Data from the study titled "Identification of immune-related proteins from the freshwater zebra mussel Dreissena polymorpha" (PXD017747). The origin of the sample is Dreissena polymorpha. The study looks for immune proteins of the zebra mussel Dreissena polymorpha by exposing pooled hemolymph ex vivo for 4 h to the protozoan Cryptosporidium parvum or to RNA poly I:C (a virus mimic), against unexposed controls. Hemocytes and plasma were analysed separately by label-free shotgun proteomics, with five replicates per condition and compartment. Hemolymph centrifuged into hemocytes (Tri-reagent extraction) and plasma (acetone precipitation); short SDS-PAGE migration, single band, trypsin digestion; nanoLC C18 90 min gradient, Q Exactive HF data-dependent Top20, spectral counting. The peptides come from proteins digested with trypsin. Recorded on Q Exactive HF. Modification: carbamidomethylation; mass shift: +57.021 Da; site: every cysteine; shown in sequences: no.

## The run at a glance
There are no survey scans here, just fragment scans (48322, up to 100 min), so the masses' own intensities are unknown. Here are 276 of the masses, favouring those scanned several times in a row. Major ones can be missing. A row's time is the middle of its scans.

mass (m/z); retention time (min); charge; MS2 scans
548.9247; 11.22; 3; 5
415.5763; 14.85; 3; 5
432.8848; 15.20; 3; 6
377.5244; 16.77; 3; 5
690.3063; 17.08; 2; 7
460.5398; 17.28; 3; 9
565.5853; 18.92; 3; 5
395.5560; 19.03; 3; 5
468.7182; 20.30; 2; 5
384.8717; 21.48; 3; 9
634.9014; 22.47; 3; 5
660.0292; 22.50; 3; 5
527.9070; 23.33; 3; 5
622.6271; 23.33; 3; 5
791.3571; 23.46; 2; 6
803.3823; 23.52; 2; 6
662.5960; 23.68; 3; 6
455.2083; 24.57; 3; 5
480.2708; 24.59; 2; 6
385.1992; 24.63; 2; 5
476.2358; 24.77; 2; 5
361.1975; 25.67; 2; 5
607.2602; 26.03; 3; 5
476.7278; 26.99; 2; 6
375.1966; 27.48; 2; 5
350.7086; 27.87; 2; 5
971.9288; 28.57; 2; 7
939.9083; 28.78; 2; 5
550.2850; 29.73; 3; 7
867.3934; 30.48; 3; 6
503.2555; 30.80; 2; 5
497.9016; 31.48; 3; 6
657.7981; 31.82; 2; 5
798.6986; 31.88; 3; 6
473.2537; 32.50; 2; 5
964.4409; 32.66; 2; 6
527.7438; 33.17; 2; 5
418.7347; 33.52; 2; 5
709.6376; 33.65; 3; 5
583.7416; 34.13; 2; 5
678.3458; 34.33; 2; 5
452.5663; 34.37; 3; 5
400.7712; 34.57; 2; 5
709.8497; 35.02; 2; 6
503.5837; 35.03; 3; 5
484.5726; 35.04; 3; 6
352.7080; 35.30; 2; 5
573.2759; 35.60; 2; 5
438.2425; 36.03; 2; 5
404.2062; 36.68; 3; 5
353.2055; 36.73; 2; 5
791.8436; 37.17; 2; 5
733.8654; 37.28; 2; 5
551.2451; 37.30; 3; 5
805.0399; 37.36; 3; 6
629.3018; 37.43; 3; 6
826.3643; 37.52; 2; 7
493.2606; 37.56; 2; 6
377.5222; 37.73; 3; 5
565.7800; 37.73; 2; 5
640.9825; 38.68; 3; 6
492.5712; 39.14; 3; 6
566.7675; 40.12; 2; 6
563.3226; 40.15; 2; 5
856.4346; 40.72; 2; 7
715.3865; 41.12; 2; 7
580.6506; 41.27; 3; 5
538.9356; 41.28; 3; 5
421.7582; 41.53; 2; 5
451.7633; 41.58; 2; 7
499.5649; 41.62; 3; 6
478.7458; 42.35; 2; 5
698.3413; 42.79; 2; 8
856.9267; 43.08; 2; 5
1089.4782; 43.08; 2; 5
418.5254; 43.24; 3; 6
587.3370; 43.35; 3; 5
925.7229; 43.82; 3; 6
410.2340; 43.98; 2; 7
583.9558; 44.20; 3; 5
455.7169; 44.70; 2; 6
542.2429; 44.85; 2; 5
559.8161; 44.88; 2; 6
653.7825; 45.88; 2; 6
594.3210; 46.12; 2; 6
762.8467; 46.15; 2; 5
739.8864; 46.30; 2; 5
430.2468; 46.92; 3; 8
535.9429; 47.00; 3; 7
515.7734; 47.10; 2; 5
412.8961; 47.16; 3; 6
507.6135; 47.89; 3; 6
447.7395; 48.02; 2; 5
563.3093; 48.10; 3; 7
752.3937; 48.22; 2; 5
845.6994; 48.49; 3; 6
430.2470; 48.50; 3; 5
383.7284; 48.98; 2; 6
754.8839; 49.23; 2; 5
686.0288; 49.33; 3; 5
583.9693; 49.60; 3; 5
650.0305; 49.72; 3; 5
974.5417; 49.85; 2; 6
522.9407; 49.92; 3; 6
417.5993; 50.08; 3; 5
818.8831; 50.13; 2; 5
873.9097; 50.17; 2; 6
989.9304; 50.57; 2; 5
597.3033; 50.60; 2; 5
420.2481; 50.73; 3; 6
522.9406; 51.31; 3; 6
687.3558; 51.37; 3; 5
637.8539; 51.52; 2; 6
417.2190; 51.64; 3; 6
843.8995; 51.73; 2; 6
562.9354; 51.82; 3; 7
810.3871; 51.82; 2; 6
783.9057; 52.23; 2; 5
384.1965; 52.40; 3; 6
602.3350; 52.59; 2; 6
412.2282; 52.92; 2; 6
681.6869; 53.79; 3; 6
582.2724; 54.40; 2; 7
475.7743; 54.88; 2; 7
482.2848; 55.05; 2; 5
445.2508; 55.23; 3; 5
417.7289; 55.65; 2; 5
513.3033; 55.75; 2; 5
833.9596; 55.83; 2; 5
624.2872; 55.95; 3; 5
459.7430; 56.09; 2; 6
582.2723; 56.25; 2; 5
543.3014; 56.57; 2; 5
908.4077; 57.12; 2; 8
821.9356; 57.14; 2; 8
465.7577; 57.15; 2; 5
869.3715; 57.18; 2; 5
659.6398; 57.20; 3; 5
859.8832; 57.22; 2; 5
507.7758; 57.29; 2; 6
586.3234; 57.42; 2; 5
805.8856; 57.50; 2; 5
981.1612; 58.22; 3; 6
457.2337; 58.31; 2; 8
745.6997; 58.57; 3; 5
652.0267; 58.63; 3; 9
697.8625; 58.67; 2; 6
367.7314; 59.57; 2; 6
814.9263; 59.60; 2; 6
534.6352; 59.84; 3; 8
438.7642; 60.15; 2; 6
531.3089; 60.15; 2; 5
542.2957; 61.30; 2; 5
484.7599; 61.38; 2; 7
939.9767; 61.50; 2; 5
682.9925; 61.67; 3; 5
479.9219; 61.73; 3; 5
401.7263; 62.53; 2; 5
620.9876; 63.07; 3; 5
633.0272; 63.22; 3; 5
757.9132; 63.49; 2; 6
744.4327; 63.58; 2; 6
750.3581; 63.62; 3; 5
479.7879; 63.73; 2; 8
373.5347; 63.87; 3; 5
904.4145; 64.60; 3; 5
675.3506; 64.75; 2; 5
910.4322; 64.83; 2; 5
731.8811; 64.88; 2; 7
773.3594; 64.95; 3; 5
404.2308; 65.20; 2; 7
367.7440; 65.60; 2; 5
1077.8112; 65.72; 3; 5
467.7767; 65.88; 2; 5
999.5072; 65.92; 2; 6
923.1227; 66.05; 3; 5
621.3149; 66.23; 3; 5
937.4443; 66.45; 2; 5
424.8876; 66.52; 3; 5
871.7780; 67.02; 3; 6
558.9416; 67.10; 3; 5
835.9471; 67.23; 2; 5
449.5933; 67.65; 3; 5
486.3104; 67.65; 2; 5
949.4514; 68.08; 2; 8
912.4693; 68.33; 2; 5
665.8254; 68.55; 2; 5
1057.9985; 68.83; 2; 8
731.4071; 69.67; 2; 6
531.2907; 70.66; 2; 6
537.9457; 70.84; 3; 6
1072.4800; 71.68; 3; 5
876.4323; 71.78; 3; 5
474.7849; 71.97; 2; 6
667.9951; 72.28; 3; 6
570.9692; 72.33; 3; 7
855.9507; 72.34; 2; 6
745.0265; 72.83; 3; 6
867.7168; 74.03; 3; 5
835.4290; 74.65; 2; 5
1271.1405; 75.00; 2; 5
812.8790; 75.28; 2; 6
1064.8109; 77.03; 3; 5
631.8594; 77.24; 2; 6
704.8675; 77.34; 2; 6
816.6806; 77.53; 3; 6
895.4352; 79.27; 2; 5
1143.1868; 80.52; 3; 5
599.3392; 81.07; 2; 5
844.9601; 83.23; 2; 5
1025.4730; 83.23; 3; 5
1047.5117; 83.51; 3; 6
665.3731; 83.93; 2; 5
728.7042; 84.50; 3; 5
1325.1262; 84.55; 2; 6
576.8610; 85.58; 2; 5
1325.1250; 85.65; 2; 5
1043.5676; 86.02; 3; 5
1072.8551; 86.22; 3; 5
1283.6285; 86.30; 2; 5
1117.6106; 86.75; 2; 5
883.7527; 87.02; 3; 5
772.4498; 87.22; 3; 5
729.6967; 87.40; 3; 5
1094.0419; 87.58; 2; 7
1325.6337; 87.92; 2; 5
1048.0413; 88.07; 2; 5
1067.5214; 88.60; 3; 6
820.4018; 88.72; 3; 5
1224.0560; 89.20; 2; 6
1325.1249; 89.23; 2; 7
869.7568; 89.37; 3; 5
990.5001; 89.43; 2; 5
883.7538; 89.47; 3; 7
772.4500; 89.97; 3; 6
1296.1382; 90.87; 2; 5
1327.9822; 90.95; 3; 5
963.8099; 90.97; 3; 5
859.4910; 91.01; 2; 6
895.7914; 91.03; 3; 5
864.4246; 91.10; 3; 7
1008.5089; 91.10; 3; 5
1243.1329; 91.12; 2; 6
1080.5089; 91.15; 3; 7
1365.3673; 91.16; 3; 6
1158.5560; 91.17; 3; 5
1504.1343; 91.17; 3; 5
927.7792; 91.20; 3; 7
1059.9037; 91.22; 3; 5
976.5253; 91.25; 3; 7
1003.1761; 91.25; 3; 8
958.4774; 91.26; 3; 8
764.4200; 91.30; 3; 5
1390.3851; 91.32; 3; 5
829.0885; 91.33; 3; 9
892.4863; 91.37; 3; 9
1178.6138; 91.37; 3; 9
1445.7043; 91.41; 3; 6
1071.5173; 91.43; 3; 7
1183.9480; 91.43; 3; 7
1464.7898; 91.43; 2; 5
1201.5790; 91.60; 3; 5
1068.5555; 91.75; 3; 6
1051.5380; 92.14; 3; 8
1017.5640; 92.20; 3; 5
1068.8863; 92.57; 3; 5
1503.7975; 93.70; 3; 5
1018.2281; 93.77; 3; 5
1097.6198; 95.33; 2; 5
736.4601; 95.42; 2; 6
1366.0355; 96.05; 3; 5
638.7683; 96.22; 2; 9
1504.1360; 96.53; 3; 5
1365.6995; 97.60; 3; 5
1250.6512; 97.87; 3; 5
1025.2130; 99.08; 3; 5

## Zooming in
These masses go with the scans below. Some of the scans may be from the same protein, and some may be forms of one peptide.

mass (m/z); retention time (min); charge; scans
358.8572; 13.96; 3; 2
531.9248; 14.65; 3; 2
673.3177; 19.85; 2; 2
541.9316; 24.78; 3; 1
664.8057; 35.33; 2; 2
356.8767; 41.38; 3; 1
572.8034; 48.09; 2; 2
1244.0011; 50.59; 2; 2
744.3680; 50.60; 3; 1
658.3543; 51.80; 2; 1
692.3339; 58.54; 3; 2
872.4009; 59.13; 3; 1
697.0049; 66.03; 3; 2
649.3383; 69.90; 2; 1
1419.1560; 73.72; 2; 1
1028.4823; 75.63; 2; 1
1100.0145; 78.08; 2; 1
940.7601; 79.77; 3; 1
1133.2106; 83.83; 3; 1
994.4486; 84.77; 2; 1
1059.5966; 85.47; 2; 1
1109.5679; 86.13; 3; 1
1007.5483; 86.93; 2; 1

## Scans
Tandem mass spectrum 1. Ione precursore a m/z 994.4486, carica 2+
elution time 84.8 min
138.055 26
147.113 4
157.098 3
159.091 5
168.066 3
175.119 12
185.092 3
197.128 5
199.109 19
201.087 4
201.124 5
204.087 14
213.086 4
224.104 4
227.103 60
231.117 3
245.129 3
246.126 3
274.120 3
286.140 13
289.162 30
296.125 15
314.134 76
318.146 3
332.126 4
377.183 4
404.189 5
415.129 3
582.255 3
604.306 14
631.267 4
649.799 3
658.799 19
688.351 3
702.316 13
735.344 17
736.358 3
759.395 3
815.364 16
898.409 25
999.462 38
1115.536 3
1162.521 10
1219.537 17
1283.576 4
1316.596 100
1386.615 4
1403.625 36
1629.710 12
Top hit: CVVPESPGYTYMSLDGGR
Confidence in the match: firm, 99%
Protein: Uncharacterized protein (DPMN_152533, A0A9D4FJQ2)
Peak identities: 175.119 [y1]; 289.162 [y3]; 404.189 [y4]; 604.306 [y6]; 735.344 [y7]; 898.409 [y8]; 999.462 [y9]; 1162.521 [y10]; 1219.537 [y11]; 1316.596 [y12]; 658.799 [y12++]; 1403.625 [y13]; 702.316 [y13++]; 1629.710 [y15]; 815.364 [y15++]; 649.799 [y12-H2O++]; 1386.615 [y13-NH3]; 157.098 [internal-SP-CO]; 185.092 [internal-SP]; 197.128 [internal-VP]; 199.109 [internal-PE-CO]; 201.124 [internal-SL]; 227.103 [internal-PE]; 286.140 [internal-LDG]; 296.125 [internal-PES-H2O]; 314.134 [internal-PES]; 318.146 [internal-PGY]; 582.255 [internal-PGYTY]

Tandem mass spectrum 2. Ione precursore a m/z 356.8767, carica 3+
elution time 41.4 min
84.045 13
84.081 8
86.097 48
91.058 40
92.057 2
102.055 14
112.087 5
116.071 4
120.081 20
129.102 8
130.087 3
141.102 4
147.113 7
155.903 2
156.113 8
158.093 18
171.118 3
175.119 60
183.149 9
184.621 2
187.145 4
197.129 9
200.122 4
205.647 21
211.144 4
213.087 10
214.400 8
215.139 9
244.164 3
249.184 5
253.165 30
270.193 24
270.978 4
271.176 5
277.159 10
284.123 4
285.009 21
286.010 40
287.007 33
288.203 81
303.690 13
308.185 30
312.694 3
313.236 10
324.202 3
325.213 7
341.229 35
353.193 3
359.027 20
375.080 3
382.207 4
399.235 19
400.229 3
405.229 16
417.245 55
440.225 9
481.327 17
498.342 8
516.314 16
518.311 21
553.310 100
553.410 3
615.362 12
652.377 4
Top hit: LRAPDVELR
Confidence in the match: firm, 99%
Protein: CD109 antigen (DPMN_116580, A0A9D4QU28)
Peak identities: 175.119 [y1]; 288.203 [y2]; 417.245 [y3]; 516.314 [y4]; 270.193 [b2]; 341.229 [b3]; 171.118 [b3++]; 553.310 [b5]; 277.159 [b5++]; 652.377 [b6]; 158.093 [y1-NH3]; 271.176 [y2-NH3]; 399.235 [y3-H2O]; 200.122 [y3-H2O++]; 253.165 [b2-NH3]; 324.202 [b3-NH3]; 382.207 [b7-H2O++]; 313.236 [a3]; 213.087 [internal-PD]; 284.123 [internal-APD]; 440.225 [internal-RAPD]; 84.045 [imm. E-H2O]; 86.097 [imm. L/I]; 102.055 [imm. E]; 112.087 [imm. R-NH3]

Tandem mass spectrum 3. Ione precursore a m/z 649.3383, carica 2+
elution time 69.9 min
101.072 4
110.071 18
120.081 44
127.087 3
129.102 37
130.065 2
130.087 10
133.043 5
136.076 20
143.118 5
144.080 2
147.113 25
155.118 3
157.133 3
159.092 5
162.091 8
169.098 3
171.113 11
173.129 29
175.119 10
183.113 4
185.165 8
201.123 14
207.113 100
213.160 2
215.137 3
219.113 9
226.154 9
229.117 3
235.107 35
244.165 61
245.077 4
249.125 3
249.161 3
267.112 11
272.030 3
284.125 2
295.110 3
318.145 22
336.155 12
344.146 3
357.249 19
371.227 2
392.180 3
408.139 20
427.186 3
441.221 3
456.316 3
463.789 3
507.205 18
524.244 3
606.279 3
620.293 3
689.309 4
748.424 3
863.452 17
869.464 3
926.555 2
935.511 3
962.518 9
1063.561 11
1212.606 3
Top hit: SFTVDEYVLPK
Confidence in the match: firm, 99%
Protein: CD109 antigen (DPMN_116580, A0A9D4QU28)
Peak identities: 147.113 [y1]; 244.165 [y2]; 357.249 [y3]; 456.316 [y4]; 748.424 [y6]; 863.452 [y7]; 962.518 [y8]; 1063.561 [y9]; 235.107 [b2]; 336.155 [b3]; 129.102 [y1-H2O]; 130.087 [y1-NH3]; 226.154 [y2-H2O]; 318.145 [b3-H2O]; 207.113 [a2]; 173.129 [internal-TV-CO]; 183.113 [internal-TV-H2O]; 185.165 [internal-VL-CO]; 201.123 [internal-TV]; 213.160 [internal-VL]; 245.077 [internal-DE]; 249.125 [internal-FT]; 344.146 [internal-VDE]; 392.180 [internal-EYV]; 408.139 [internal-DEY]; 507.205 [internal-VDEY]; 120.081 [imm. F]; 136.076 [imm. Y]

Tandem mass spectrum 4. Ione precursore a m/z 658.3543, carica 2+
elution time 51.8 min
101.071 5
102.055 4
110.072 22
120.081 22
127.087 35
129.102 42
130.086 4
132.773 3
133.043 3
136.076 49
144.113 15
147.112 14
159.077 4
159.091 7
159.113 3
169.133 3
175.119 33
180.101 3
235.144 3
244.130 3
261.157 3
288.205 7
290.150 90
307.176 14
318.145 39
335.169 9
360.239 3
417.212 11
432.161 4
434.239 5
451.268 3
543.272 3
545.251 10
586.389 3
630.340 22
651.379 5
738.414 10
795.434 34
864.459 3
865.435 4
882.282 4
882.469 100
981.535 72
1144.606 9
Top hit: K(carb)YVSGSSLYIR
Confidence in the match: fair, 80%
Other candidates: (carb)-KYVSGSSLYIR (speculative, 5%)
Localization is not certain.
Protein: Uncharacterized protein (DPMN_152533, A0A9D4FJQ2)
Peak identities, assuming the first: 175.119 [y1]; 288.205 [y2]; 451.268 [y3]; 651.379 [y5]; 738.414 [y6]; 795.434 [y7]; 882.469 [y8]; 981.535 [y9]; 1144.606 [y10]; 335.169 [b2]; 434.239 [b3]; 865.435 [b8]; 864.459 [y8-H2O]; 318.145 [b2-NH3]; 417.212 [b3-NH3]; 144.113 [a1]; 307.176 [a2]; 244.130 [internal-VSG]; 136.076 [imm. Y]

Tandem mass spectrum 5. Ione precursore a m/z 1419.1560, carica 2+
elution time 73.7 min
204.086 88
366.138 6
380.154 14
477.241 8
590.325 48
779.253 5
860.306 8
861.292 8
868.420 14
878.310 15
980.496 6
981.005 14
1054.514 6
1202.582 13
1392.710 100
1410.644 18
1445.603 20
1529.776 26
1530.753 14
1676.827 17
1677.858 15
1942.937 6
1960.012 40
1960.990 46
Top hit: CGTDGCQVPSVFHPQLSVYDISSQR
Confidence in the match: good, 90%
Protein: a variant or close relative of Uncharacterized protein (DPMN_152533, A0A9D4FJQ2)
Peak identities: 477.241 [y4]; 590.325 [y5]; 868.420 [y7]; 1054.514 [y9]; 1392.710 [y12]; 1529.776 [y13]; 1676.827 [y14]; 1960.012 [y17]; 980.496 [y17++]; 1202.582 [y21++]; 779.253 [b7]; 878.310 [b8]; 1445.603 [b13]; 1942.937 [y17-NH3]; 860.306 [b8-H2O]; 861.292 [b8-NH3]; 1410.644 [precursor-NH3++]

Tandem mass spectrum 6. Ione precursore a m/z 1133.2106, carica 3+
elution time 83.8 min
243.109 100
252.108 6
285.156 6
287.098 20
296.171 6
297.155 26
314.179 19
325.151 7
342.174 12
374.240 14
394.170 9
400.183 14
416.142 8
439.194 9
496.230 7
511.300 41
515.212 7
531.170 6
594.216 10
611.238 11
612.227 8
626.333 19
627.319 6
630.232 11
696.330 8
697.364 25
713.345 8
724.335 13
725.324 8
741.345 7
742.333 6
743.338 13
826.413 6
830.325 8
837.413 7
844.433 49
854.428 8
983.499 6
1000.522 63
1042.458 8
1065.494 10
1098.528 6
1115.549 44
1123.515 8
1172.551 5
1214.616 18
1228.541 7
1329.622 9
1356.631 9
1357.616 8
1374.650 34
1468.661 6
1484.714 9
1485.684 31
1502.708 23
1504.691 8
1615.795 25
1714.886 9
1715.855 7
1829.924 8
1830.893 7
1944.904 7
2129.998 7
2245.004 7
Top hit: GNAVNGDILAEVDGQDDVIQCVDGVFADHNLK
Confidence in the match: good, 90%
Protein: Uncharacterized protein (DPMN_152533, A0A9D4FJQ2)
Peak identities: 374.240 [y3]; 511.300 [y4]; 626.333 [y5]; 697.364 [y6]; 844.433 [y7]; 1000.522 [y9]; 1115.549 [y10]; 1214.616 [y11]; 1374.650 [y12]; 1502.708 [y13]; 1615.795 [y14]; 1944.904 [y17]; 2129.998 [y19]; 1065.494 [y19++]; 2245.004 [y20]; 1172.551 [y21++]; 243.109 [b3]; 342.174 [b4]; 741.345 [b8]; 854.428 [b9]; 826.413 [y7-H2O]; 983.499 [y9-NH3]; 1098.528 [y10-NH3]; 1356.631 [y12-H2O]; 1357.616 [y12-NH3]; 1484.714 [y13-H2O]; 1485.684 [y13-NH3]; 743.338 [y13-NH3++]; 325.151 [b4-NH3]; 439.194 [b5-NH3]; 611.238 [b7-NH3]; 724.335 [b8-NH3]; 837.413 [b9-NH3]; 252.108 [internal-HN]; 285.156 [internal-NAV]; 287.098 [internal-NGD]; 400.183 [internal-NGDI]; 416.142 [internal-DGQD]

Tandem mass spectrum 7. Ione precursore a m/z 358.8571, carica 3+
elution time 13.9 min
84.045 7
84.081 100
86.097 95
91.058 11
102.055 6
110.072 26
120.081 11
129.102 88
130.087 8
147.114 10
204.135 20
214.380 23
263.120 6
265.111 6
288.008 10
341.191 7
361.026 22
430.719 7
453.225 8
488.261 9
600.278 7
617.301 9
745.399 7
Top hit: LTDKEFHGK
Confidence in the match: firm, 99%
Protein: CD109 antigen (DPMN_116580, A0A9D4QU28)
Peak identities: 147.114 [y1]; 204.135 [y2]; 341.191 [y3]; 488.261 [y4]; 617.301 [y5]; 745.399 [y6]; 430.719 [y7++]; 129.102 [y1-H2O]; 130.087 [y1-NH3]; 600.278 [y5-NH3]; 84.045 [imm. E-H2O]; 84.081 [imm. K-NH3]; 86.097 [imm. L/I]; 102.055 [imm. E]; 110.072 [imm. H]; 120.081 [imm. F]

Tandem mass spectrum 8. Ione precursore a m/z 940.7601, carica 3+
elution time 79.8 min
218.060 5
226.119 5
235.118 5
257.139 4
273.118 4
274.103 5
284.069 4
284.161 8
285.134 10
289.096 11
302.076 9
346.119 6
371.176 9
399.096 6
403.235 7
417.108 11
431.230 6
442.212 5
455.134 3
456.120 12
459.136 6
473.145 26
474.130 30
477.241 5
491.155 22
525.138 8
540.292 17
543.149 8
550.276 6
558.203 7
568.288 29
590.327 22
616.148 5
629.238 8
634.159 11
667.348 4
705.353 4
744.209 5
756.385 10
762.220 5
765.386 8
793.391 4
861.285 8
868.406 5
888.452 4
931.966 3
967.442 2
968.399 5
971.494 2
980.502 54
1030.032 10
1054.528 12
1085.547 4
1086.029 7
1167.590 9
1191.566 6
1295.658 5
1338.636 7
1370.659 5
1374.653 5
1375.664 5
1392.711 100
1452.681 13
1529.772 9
Top hit: unassigned

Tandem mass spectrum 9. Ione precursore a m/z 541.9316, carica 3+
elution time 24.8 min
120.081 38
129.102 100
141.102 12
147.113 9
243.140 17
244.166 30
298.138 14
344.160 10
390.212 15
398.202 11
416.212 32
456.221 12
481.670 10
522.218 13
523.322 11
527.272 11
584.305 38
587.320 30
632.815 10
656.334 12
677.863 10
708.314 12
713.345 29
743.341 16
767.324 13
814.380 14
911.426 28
Top hit: KAESPAEPATDHWGK
Confidence in the match: firm, 99%
Protein: CD109 antigen (DPMN_116580, A0A9D4QU28)
Peak identities: 147.113 [y1]; 390.212 [y3]; 527.272 [y4]; 743.341 [y6]; 814.380 [y7]; 911.426 [y8]; 456.221 [y8++]; 416.212 [b4]; 584.305 [b6]; 713.345 [b7]; 129.102 [y1-H2O]; 398.202 [b4-H2O]; 298.138 [internal-PAE]

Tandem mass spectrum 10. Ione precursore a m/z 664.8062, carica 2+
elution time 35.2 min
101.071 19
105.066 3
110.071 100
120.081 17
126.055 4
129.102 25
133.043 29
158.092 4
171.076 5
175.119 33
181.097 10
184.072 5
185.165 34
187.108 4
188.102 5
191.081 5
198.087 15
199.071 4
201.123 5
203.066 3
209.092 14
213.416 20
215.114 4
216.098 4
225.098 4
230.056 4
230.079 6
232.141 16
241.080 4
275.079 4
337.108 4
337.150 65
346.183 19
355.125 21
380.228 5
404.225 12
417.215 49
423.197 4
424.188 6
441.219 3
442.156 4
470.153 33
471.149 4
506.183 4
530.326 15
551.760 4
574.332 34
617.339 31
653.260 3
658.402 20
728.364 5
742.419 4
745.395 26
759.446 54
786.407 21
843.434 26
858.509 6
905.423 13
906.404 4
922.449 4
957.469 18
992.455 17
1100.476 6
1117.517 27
Top hit: (pyro)-QPQSCQSIANGR
Confidence in the match: firm, 99%
Protein: Uncharacterized protein (DPMN_152533, A0A9D4FJQ2)
Peak identities: 175.119 [y1]; 232.141 [y2]; 346.183 [y3]; 417.215 [y4]; 617.339 [y6]; 745.395 [y7]; 905.423 [y8]; 992.455 [y9]; 209.092 [b2]; 337.150 [b3]; 424.188 [b4]; 158.092 [y1-NH3]; 215.114 [y2-NH3]; 728.364 [y7-NH3]; 551.760 [y10-H2O++]; 191.081 [b2-H2O]; 181.097 [a2]; 101.071 [imm. Q]; 133.043 [imm. C(cam)]

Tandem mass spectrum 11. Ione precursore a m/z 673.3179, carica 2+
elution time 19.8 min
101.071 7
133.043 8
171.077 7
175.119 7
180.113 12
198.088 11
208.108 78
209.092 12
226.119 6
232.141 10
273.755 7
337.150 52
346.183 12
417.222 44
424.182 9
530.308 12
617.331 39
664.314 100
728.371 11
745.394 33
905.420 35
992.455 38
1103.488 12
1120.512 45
Against scan 10, the neutral mass is about 17.02 Da heavier. Recurring here: that scan's y1, y2, y3, y4, y6, y7, y8 and y9. Shifted by that mass: scan 10's b2 to 226.119.
Top hit: QPQSCQSIANGR
Confidence in the match: firm, 99%
Protein: Uncharacterized protein (DPMN_152533, A0A9D4FJQ2)
Peak identities: 175.119 [y1]; 232.141 [y2]; 346.183 [y3]; 417.222 [y4]; 530.308 [y5]; 617.331 [y6]; 745.394 [y7]; 905.420 [y8]; 992.455 [y9]; 1120.512 [y10]; 226.119 [b2]; 728.371 [y7-NH3]; 1103.488 [y10-NH3]; 208.108 [b2-H2O]; 209.092 [b2-NH3]; 337.150 [b3-NH3]; 424.182 [b4-NH3]; 101.071 [a1]; 664.314 [precursor-H2O++]; 133.043 [imm. C(cam)]

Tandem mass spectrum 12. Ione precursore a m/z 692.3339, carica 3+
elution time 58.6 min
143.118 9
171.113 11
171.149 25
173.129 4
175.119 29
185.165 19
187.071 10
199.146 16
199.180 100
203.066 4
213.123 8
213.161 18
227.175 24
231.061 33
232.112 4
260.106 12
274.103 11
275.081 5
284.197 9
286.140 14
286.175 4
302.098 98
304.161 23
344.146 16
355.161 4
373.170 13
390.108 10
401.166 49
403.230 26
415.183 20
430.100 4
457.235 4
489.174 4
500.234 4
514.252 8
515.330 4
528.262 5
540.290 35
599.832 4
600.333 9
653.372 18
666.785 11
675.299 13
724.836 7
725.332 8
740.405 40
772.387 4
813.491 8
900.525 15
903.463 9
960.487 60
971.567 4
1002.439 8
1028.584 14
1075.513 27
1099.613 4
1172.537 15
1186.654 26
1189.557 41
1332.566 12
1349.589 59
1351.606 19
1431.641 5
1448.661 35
Top hit: IIDDAVVCNDGYSLHVER
Confidence in the match: firm, 99%
Protein: a variant or close relative of Uncharacterized protein (DPMN_152533, A0A9D4FJQ2)
Peak identities: 175.119 [y1]; 304.161 [y2]; 403.230 [y3]; 540.290 [y4]; 653.372 [y5]; 740.405 [y6]; 903.463 [y7]; 960.487 [y8]; 1075.513 [y9]; 1189.557 [y10]; 1349.589 [y11]; 675.299 [y11++]; 1448.661 [y12]; 724.836 [y12++]; 227.175 [b2]; 457.235 [b4]; 528.262 [b5]; 1172.537 [b11]; 1332.566 [y11-NH3]; 666.785 [y11-NH3++]; 1431.641 [y12-NH3]; 199.180 [a2]; 143.118 [internal-AV-CO]; 171.113 [internal-AV]; 187.071 [internal-DA]; 203.066 [internal-DD-CO]; 231.061 [internal-DD]; 232.112 [internal-VC-CO]; 260.106 [internal-VC]; 275.081 [internal-CN]; 286.140 [internal-DAV]; 302.098 [internal-DDA]; 344.146 [internal-IDD]; 390.108 [internal-CND]; 401.166 [internal-DDAV]; 415.183 [internal-IDDA]; 489.174 [internal-VCND]; 725.332 [y12++ M+1]

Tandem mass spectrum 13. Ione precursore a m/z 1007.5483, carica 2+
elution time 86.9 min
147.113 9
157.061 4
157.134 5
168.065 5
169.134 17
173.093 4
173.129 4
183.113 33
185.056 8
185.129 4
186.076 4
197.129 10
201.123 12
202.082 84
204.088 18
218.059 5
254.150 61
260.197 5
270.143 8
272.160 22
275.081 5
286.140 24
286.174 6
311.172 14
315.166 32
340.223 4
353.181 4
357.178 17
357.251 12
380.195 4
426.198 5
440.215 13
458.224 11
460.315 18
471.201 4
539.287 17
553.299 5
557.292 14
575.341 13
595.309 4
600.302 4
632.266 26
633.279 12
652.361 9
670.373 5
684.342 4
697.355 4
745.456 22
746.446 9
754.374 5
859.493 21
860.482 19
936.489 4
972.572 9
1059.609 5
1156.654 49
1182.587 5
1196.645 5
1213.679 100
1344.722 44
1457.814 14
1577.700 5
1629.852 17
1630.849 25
Top hit: VTAIGDLMGPSINGLDSLIK
Confidence in the match: firm, 99%
Protein: CD109 antigen (DPMN_116580, A0A9D4QU28)
Peak identities: 147.113 [y1]; 260.197 [y2]; 460.315 [y4]; 575.341 [y5]; 745.456 [y7]; 859.493 [y8]; 972.572 [y9]; 1059.609 [y10]; 1156.654 [y11]; 1213.679 [y12]; 1344.722 [y13]; 1457.814 [y14]; 1629.852 [y16]; 201.123 [b2]; 272.160 [b3]; 557.292 [b6]; 670.373 [b7]; 1196.645 [y12-NH3]; 183.113 [b2-H2O]; 254.150 [b3-H2O]; 539.287 [b6-H2O]; 652.361 [b7-H2O]; 173.129 [a2]; 157.134 [internal-AI-CO]; 173.093 [internal-TA]; 185.129 [internal-AI]; 286.140 [internal-IGD]; 286.174 [internal-TAI]; 315.166 [internal-SIN]; 357.178 [internal-AIGD]; 1630.849 [y16 M+1]

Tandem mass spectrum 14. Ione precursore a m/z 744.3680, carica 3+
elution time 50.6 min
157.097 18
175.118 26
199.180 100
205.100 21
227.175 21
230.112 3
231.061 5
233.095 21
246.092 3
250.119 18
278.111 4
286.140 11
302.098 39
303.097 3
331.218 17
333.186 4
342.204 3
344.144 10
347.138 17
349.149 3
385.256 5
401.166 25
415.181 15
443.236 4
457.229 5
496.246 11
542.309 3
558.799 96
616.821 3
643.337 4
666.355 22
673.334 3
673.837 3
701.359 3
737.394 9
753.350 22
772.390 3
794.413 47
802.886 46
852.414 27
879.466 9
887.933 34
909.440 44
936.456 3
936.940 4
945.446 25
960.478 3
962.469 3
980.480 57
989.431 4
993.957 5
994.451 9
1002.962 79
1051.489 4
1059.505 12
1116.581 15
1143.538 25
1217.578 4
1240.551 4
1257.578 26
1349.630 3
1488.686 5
Against scan 12, this peptide measures about 156.10 Da heavier. The peaks in common include scan 12's b2, b4 and y1. Shifted by that mass, divided by the ion's charge: that scan's y8 to 1116.581 (y9 here), y11++ to 753.350 (y12++ here), y12++ to 802.886 (y13++ here).
Top hit: IIDDAVVCNDGYSLHVERR
Confidence in the match: firm, 99%
Protein: a variant or close relative of Uncharacterized protein (DPMN_152533, A0A9D4FJQ2)
Peak identities: 175.118 [y1]; 331.218 [y2]; 1116.581 [y9]; 558.799 [y9++]; 673.334 [y11++]; 753.350 [y12++]; 802.886 [y13++]; 852.414 [y14++]; 887.933 [y15++]; 945.446 [y16++]; 1002.962 [y17++]; 1059.505 [y18++]; 227.175 [b2]; 342.204 [b3]; 457.229 [b4]; 443.236 [y3-NH3]; 542.309 [y4-NH3]; 879.466 [y7-NH3]; 936.456 [y16-H2O++]; 936.940 [y16-NH3++]; 993.957 [y17-H2O++]; 994.451 [y17-NH3++]; 199.180 [a2]; 231.061 [internal-DD]; 286.140 [internal-DAV]; 302.098 [internal-DDA]; 344.144 [internal-IDD]; 401.166 [internal-DDAV]; 415.181 [internal-IDDA]; 673.837 [y11++ M+1]
Likely interfering peptide: TMNYADGAGIYGTR (2+), giving 233.095 [b2]; 333.186 [y3]; 347.138 [b3]; 666.355 [y6]; 737.394 [y7]; 794.413 [y8]; 909.440 [y9]; 980.480 [y10]; 1143.538 [y11]; 1257.578 [y12]

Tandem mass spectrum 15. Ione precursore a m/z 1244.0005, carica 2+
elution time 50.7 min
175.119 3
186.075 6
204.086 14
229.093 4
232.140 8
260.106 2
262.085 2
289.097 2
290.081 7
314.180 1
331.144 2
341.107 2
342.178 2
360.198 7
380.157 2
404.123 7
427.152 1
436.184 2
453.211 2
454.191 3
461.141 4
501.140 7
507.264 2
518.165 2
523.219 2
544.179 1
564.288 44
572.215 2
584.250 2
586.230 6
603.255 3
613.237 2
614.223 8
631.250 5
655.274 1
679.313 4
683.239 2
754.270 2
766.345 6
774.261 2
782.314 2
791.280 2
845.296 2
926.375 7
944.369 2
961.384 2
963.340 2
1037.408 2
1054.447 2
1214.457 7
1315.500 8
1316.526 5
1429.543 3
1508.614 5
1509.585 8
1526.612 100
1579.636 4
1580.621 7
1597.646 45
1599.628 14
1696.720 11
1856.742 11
Top hit: CENGGLCVAPNTCQCSDGFQGR
Confidence in the match: firm, 99%
Protein: Uncharacterized protein (DPMN_152533, A0A9D4FJQ2)
Peak identities: 175.119 [y1]; 232.140 [y2]; 360.198 [y3]; 507.264 [y4]; 564.288 [y5]; 679.313 [y6]; 766.345 [y7]; 926.375 [y8]; 1054.447 [y9]; 1214.457 [y10]; 1315.500 [y11]; 1429.543 [y12]; 1526.612 [y13]; 1597.646 [y14]; 1696.720 [y15]; 1856.742 [y16]; 290.081 [b2]; 404.123 [b3]; 461.141 [b4]; 518.165 [b5]; 631.250 [b6]; 791.280 [b7]; 961.384 [b9]; 1037.408 [y9-NH3]; 1508.614 [y13-H2O]; 1509.585 [y13-NH3]; 1579.636 [y14-H2O]; 1580.621 [y14-NH3]; 501.140 [b5-NH3]; 613.237 [b6-H2O]; 614.223 [b6-NH3]; 774.261 [b7-NH3]; 944.369 [b9-NH3]; 262.085 [a2]; 603.255 [a6]; 229.093 [internal-NGG]; 260.106 [internal-CV]; 289.097 [internal-CQ]; 331.144 [internal-GLC]; 342.178 [internal-NGGL]

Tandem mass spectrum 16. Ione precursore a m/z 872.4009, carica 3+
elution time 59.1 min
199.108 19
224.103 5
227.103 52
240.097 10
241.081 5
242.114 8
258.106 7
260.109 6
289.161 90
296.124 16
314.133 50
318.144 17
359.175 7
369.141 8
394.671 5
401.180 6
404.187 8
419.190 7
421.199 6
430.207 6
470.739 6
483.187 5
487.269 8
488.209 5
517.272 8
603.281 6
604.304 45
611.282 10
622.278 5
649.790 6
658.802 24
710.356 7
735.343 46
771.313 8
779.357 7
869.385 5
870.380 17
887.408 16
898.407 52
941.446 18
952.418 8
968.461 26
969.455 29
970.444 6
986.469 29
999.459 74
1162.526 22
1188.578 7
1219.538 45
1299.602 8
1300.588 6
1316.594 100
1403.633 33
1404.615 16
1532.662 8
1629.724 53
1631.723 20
Compared with scan 1, the neutral mass is about 627.30 Da heavier. The peaks in common include scan 1's y8, y9, y10, y11, y12, y12++, y13 and y15.
Top hit: QEQNKCVVPESPGYTYMSLDGGR
Confidence in the match: firm, 99%
Protein: Uncharacterized protein (DPMN_152533, A0A9D4FJQ2)
Peak identities: 289.161 [y3]; 404.187 [y4]; 517.272 [y5]; 604.304 [y6]; 735.343 [y7]; 898.407 [y8]; 999.459 [y9]; 1162.526 [y10]; 1219.538 [y11]; 1316.594 [y12]; 658.802 [y12++]; 1403.633 [y13]; 1532.662 [y14]; 1629.724 [y15]; 258.106 [b2]; 394.671 [b6++]; 887.408 [b7]; 986.469 [b8]; 1299.602 [b11]; 359.175 [y7-H2O++]; 649.790 [y12-H2O++]; 240.097 [b2-H2O]; 241.081 [b2-NH3]; 369.141 [b3-NH3]; 483.187 [b4-NH3]; 611.282 [b5-NH3]; 771.313 [b6-NH3]; 869.385 [b7-H2O]; 870.380 [b7-NH3]; 968.461 [b8-H2O]; 969.455 [b8-NH3]; 199.108 [internal-PE-CO]; 224.103 [internal-SPG-H2O]; 227.103 [internal-PE]; 242.114 [internal-SPG]; 296.124 [internal-PES-H2O]; 314.133 [internal-PES]; 318.144 [internal-PGY]; 419.190 [internal-PGYT]; 487.269 [internal-KCVV]

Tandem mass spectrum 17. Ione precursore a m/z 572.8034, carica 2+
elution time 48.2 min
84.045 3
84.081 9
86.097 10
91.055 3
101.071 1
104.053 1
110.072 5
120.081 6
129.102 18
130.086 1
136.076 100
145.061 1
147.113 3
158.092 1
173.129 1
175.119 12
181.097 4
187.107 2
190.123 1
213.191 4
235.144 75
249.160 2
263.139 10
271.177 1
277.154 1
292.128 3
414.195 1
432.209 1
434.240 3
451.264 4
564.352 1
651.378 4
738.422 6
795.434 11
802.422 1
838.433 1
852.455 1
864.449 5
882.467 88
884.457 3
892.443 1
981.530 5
Top hit: YVSGSSLYIR
Confidence in the match: firm, 99%
Protein: Uncharacterized protein (DPMN_152533, A0A9D4FJQ2)
Peak identities: 175.119 [y1]; 451.264 [y3]; 564.352 [y4]; 651.378 [y5]; 738.422 [y6]; 795.434 [y7]; 882.467 [y8]; 981.530 [y9]; 263.139 [b2]; 158.092 [y1-NH3]; 271.177 [y2-NH3]; 434.240 [y3-NH3]; 864.449 [y8-H2O]; 235.144 [a2]; 145.061 [internal-SG]; 187.107 [internal-VS]; 249.160 [internal-LY-CO]; 277.154 [internal-LY]; 86.097 [imm. L/I]; 136.076 [imm. Y]

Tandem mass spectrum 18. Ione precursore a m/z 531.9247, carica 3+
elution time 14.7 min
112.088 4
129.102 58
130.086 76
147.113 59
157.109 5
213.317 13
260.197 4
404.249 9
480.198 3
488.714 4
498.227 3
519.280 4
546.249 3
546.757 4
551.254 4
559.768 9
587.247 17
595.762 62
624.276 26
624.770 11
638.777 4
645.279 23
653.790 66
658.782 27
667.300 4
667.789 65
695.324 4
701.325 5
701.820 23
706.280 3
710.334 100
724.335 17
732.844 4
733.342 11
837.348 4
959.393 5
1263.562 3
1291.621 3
Top hit: RQCTCNRVDGSLK
Confidence in the match: firm, 99%
Protein: Uncharacterized protein (DPMN_152533, A0A9D4FJQ2)
Peak identities: 147.113 [y1]; 260.197 [y2]; 404.249 [y4]; 519.280 [y5]; 546.249 [b4]; 706.280 [b5]; 488.714 [b7++]; 595.762 [b9++]; 624.276 [b10++]; 667.789 [b11++]; 724.335 [b12++]; 129.102 [y1-H2O]; 130.086 [y1-NH3]; 710.334 [y12-H2O++]; 959.393 [b7-NH3]; 480.198 [b7-NH3++]; 587.247 [b9-NH3++]; 658.782 [b11-H2O++]; 112.088 [imm. R-NH3]

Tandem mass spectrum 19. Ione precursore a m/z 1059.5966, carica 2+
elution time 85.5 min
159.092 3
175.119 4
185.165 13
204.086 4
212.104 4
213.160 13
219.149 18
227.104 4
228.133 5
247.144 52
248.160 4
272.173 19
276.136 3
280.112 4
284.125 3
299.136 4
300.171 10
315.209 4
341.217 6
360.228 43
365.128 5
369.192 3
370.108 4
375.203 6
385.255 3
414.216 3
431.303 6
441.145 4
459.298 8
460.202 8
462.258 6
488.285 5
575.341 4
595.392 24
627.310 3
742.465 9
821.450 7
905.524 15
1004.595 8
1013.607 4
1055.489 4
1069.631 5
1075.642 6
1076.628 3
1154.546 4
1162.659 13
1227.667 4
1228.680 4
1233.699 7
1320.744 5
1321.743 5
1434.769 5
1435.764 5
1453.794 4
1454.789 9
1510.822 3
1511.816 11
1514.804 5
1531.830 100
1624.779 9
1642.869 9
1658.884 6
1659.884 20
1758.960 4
Top hit: FVLVQPNSASAVYFPIIPR
Confidence in the match: firm, 99%
Protein: CD109 antigen (DPMN_116580, A0A9D4QU28)
Peak identities: 175.119 [y1]; 272.173 [y2]; 385.255 [y3]; 595.392 [y5]; 742.465 [y6]; 905.524 [y7]; 1004.595 [y8]; 1075.642 [y9]; 1162.659 [y10]; 1233.699 [y11]; 1320.744 [y12]; 1434.769 [y13]; 1531.830 [y14]; 1659.884 [y15]; 1758.960 [y16]; 247.144 [b2]; 360.228 [b3]; 459.298 [b4]; 1514.804 [y14-NH3]; 1642.869 [y15-NH3]; 821.450 [y15-H2O++]; 219.149 [a2]; 431.303 [a4]; 185.165 [internal-VL-CO]; 212.104 [internal-PN]; 213.160 [internal-VL]; 228.133 [internal-VQ]; 299.136 [internal-PNS]; 341.217 [internal-LVQ]; 1321.743 [y12 M+1]; 1435.764 [y13 M+1]
Likely interfering peptide: IWCFGPEGTGPNLLIDVTK (2+), giving 248.160 [y2]; 300.171 [b2]; 460.202 [b3]; 462.258 [y4]; 575.341 [y5]; 1069.631 [y10]; 1453.794 [y14]; 1510.822 [y15]

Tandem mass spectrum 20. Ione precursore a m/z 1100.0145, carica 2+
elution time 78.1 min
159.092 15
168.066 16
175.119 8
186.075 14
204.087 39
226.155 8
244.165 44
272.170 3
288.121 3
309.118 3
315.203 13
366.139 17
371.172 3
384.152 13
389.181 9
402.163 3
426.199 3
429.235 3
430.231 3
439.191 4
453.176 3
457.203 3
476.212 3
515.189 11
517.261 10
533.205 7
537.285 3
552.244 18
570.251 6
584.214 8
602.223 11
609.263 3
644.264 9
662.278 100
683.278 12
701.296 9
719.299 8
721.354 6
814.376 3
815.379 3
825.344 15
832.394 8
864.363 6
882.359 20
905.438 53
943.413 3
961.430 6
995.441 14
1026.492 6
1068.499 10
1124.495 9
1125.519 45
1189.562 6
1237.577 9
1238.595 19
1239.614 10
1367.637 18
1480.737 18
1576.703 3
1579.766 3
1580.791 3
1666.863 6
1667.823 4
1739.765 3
Top hit: EGASGMSVIEIGYPSGFSADPK
Confidence in the match: firm, 98%
Protein: CD109 antigen (DPMN_116580, A0A9D4QU28)
Peak identities: 244.165 [y2]; 430.231 [y4]; 517.261 [y5]; 721.354 [y7]; 905.438 [y9]; 1068.499 [y10]; 1125.519 [y11]; 1238.595 [y12]; 1367.637 [y13]; 1480.737 [y14]; 402.163 [b5]; 533.205 [b6]; 719.299 [b8]; 832.394 [b9]; 961.430 [b10]; 226.155 [y2-H2O]; 1026.492 [y21-H2O++]; 384.152 [b5-H2O]; 515.189 [b6-H2O]; 602.223 [b7-H2O]; 701.296 [b8-H2O]; 814.376 [b9-H2O]; 943.413 [b10-H2O]; 389.181 [internal-PSGF]; 429.235 [internal-SVIE]; 476.212 [internal-PSGFS]

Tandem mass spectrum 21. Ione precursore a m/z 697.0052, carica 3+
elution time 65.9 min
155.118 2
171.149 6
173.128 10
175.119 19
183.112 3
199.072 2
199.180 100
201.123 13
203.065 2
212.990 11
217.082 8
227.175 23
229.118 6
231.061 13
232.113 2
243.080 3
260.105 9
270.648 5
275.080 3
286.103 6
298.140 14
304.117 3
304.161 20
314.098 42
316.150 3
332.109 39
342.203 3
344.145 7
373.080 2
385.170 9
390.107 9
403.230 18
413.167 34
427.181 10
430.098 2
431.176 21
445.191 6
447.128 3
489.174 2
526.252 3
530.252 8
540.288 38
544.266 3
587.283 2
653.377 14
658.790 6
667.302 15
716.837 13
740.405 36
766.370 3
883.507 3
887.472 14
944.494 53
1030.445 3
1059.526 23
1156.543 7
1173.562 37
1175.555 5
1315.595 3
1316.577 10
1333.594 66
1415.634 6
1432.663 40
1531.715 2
Top hit: IIDDTVVCNDGFSLHVER
Confidence in the match: firm, 99%
Protein: Uncharacterized protein (DPMN_152533, A0A9D4FJQ2)
Peak identities: 175.119 [y1]; 304.161 [y2]; 403.230 [y3]; 540.288 [y4]; 270.648 [y4++]; 653.377 [y5]; 740.405 [y6]; 887.472 [y7]; 944.494 [y8]; 1059.526 [y9]; 1173.562 [y10]; 587.283 [y10++]; 1333.594 [y11]; 667.302 [y11++]; 1432.663 [y12]; 716.837 [y12++]; 766.370 [y13++]; 227.175 [b2]; 342.203 [b3]; 1156.543 [y10-NH3]; 1315.595 [y11-H2O]; 1316.577 [y11-NH3]; 658.790 [y11-NH3++]; 1415.634 [y12-NH3]; 199.180 [a2]; 173.128 [internal-TV-CO]; 183.112 [internal-TV-H2O]; 199.072 [internal-DT-H2O]; 201.123 [internal-TV]; 203.065 [internal-DD-CO]; 217.082 [internal-DT]; 229.118 [internal-ID]; 231.061 [internal-DD]; 232.113 [internal-VC-CO]; 260.105 [internal-VC]; 275.080 [internal-CN]; 298.140 [internal-DTV-H2O]; 314.098 [internal-DDT-H2O]; 316.150 [internal-DTV]; 332.109 [internal-DDT]; 344.145 [internal-IDD]; 390.107 [internal-CND]; 431.176 [internal-DDTV]; 445.191 [internal-IDDT]; 447.128 [internal-CNDG]; 489.174 [internal-VCND]

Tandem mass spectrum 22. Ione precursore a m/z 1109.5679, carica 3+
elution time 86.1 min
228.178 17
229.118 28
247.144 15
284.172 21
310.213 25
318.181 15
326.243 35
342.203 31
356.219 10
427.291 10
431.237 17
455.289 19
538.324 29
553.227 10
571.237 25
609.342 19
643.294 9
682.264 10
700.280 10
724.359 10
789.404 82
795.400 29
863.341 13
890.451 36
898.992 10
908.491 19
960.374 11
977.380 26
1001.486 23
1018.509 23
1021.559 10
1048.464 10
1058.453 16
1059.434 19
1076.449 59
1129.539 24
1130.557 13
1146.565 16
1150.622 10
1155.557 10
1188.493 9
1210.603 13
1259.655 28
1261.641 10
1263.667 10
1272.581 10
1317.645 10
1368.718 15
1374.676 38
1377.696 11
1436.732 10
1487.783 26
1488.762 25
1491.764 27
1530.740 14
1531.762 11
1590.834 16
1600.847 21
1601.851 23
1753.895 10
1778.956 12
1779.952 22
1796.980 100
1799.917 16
Top hit: LLVEPEGTADEYNVPVLLDLQQTPNFFHK
Confidence in the match: firm, 99%
Protein: CD109 antigen (DPMN_116580, A0A9D4QU28)
Peak identities: 284.172 [y2]; 431.237 [y3]; 789.404 [y6]; 890.451 [y7]; 1018.509 [y8]; 1146.565 [y9]; 1259.655 [y10]; 1374.676 [y11]; 1487.783 [y12]; 1600.847 [y13]; 1796.980 [y15]; 898.992 [y15++]; 1436.732 [y25++]; 326.243 [b3]; 455.289 [b4]; 1317.645 [b12]; 1530.740 [b14]; 1001.486 [y8-NH3]; 1129.539 [y9-NH3]; 1778.956 [y15-H2O]; 1779.952 [y15-NH3]; 427.291 [a4]; 229.118 [internal-VE]; 310.213 [internal-PVL]; 342.203 [internal-LVE]; 538.324 [internal-PVLLD]; 571.237 [internal-PEGTAD]; 1601.851 [y13 M+1]

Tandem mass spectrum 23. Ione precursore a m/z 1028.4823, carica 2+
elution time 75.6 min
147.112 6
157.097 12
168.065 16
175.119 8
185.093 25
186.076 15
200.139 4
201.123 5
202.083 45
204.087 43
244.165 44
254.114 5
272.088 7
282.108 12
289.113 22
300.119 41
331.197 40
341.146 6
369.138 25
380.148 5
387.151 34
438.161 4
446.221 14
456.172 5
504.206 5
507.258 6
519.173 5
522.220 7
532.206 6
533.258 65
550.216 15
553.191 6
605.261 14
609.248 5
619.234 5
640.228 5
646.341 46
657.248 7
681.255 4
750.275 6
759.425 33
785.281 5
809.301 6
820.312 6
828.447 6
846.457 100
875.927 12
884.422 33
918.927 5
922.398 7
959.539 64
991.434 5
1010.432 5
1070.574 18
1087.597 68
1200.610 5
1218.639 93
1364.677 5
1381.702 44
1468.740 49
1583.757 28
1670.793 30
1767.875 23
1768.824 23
Top hit: SNSPSDSYMQLSLLSDSPK
Confidence in the match: firm, 99%
Protein: CD109 antigen (DPMN_116580, A0A9D4QU28)
Peak identities: 147.112 [y1]; 244.165 [y2]; 331.197 [y3]; 446.221 [y4]; 533.258 [y5]; 646.341 [y6]; 759.425 [y7]; 846.457 [y8]; 959.539 [y9]; 1087.597 [y10]; 1218.639 [y11]; 1381.702 [y12]; 1468.740 [y13]; 1583.757 [y14]; 1670.793 [y15]; 884.422 [y16++]; 202.083 [b2]; 289.113 [b3]; 828.447 [y8-H2O]; 1070.574 [y10-NH3]; 1364.677 [y12-NH3]; 918.927 [y17-H2O++]; 272.088 [b3-NH3]; 369.138 [b4-NH3]; 456.172 [b5-NH3]; 657.248 [b7-H2O]; 820.312 [b8-H2O]; 157.097 [internal-SP-CO]; 185.093 [internal-SP]; 201.123 [internal-LS]; 282.108 [internal-PSD-H2O]; 300.119 [internal-PSD]; 387.151 [internal-SPSD]; 550.216 [internal-PSDSY]; 681.255 [internal-PSDSYM]

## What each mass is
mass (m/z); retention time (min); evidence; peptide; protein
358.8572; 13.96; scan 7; LTDKEFHGK; CD109 antigen (A0A9D4QU28)
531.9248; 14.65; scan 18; RQCTCNRVDGSLK; Uncharacterized protein (A0A9D4FJQ2)
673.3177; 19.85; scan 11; QPQSCQSIANGR; Uncharacterized protein (A0A9D4FJQ2)
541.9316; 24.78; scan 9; KAESPAEPATDHWGK; CD109 antigen (A0A9D4QU28)
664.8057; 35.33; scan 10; (pyro)-QPQSCQSIANGR; Uncharacterized protein (A0A9D4FJQ2)
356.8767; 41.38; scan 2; LRAPDVELR; CD109 antigen (A0A9D4QU28)
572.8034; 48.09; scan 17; YVSGSSLYIR; Uncharacterized protein (A0A9D4FJQ2)
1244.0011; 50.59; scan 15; CENGGLCVAPNTCQCSDGFQGR; Uncharacterized protein (A0A9D4FJQ2)
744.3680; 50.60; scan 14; IIDDAVVCNDGYSLHVERR; a variant or close relative of Uncharacterized protein (A0A9D4FJQ2)
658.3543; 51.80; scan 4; K(carb)YVSGSSLYIR (site uncertain); Uncharacterized protein (A0A9D4FJQ2)
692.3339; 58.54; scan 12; IIDDAVVCNDGYSLHVER; a variant or close relative of Uncharacterized protein (A0A9D4FJQ2)
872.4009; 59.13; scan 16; QEQNKCVVPESPGYTYMSLDGGR; Uncharacterized protein (A0A9D4FJQ2)
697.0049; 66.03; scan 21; IIDDTVVCNDGFSLHVER; Uncharacterized protein (A0A9D4FJQ2)
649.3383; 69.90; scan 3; SFTVDEYVLPK; CD109 antigen (A0A9D4QU28)
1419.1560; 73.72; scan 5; CGTDGCQVPSVFHPQLSVYDISSQR; a variant or close relative of Uncharacterized protein (A0A9D4FJQ2)
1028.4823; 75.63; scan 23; SNSPSDSYMQLSLLSDSPK; CD109 antigen (A0A9D4QU28)
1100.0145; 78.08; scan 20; EGASGMSVIEIGYPSGFSADPK; CD109 antigen (A0A9D4QU28)
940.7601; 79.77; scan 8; unlabelled; -
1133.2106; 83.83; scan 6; GNAVNGDILAEVDGQDDVIQCVDGVFADHNLK; Uncharacterized protein (A0A9D4FJQ2)
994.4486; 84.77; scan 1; CVVPESPGYTYMSLDGGR; Uncharacterized protein (A0A9D4FJQ2)
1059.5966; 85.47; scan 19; FVLVQPNSASAVYFPIIPR; CD109 antigen (A0A9D4QU28)
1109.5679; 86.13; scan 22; LLVEPEGTADEYNVPVLLDLQQTPNFFHK; CD109 antigen (A0A9D4QU28)
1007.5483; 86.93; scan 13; VTAIGDLMGPSINGLDSLIK; CD109 antigen (A0A9D4QU28)

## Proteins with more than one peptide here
- Scans 1, 4, 5, 6, 10, 11, 12, 14, 15, 16, 17, 18 and 21: 12 peptides of Uncharacterized protein (DPMN_152533, A0A9D4FJQ2) or of its close relatives.
- Scans 2, 3, 7, 9, 13, 19, 20, 22 and 23: 9 peptides of CD109 antigen (DPMN_116580, A0A9D4QU28). These scans cover residues 289-299, 312-320, 406-414, 562-580, 937-955, 979-1007, 1025-1044, 1259-1273 and 1434-1455 of its 1557 residues.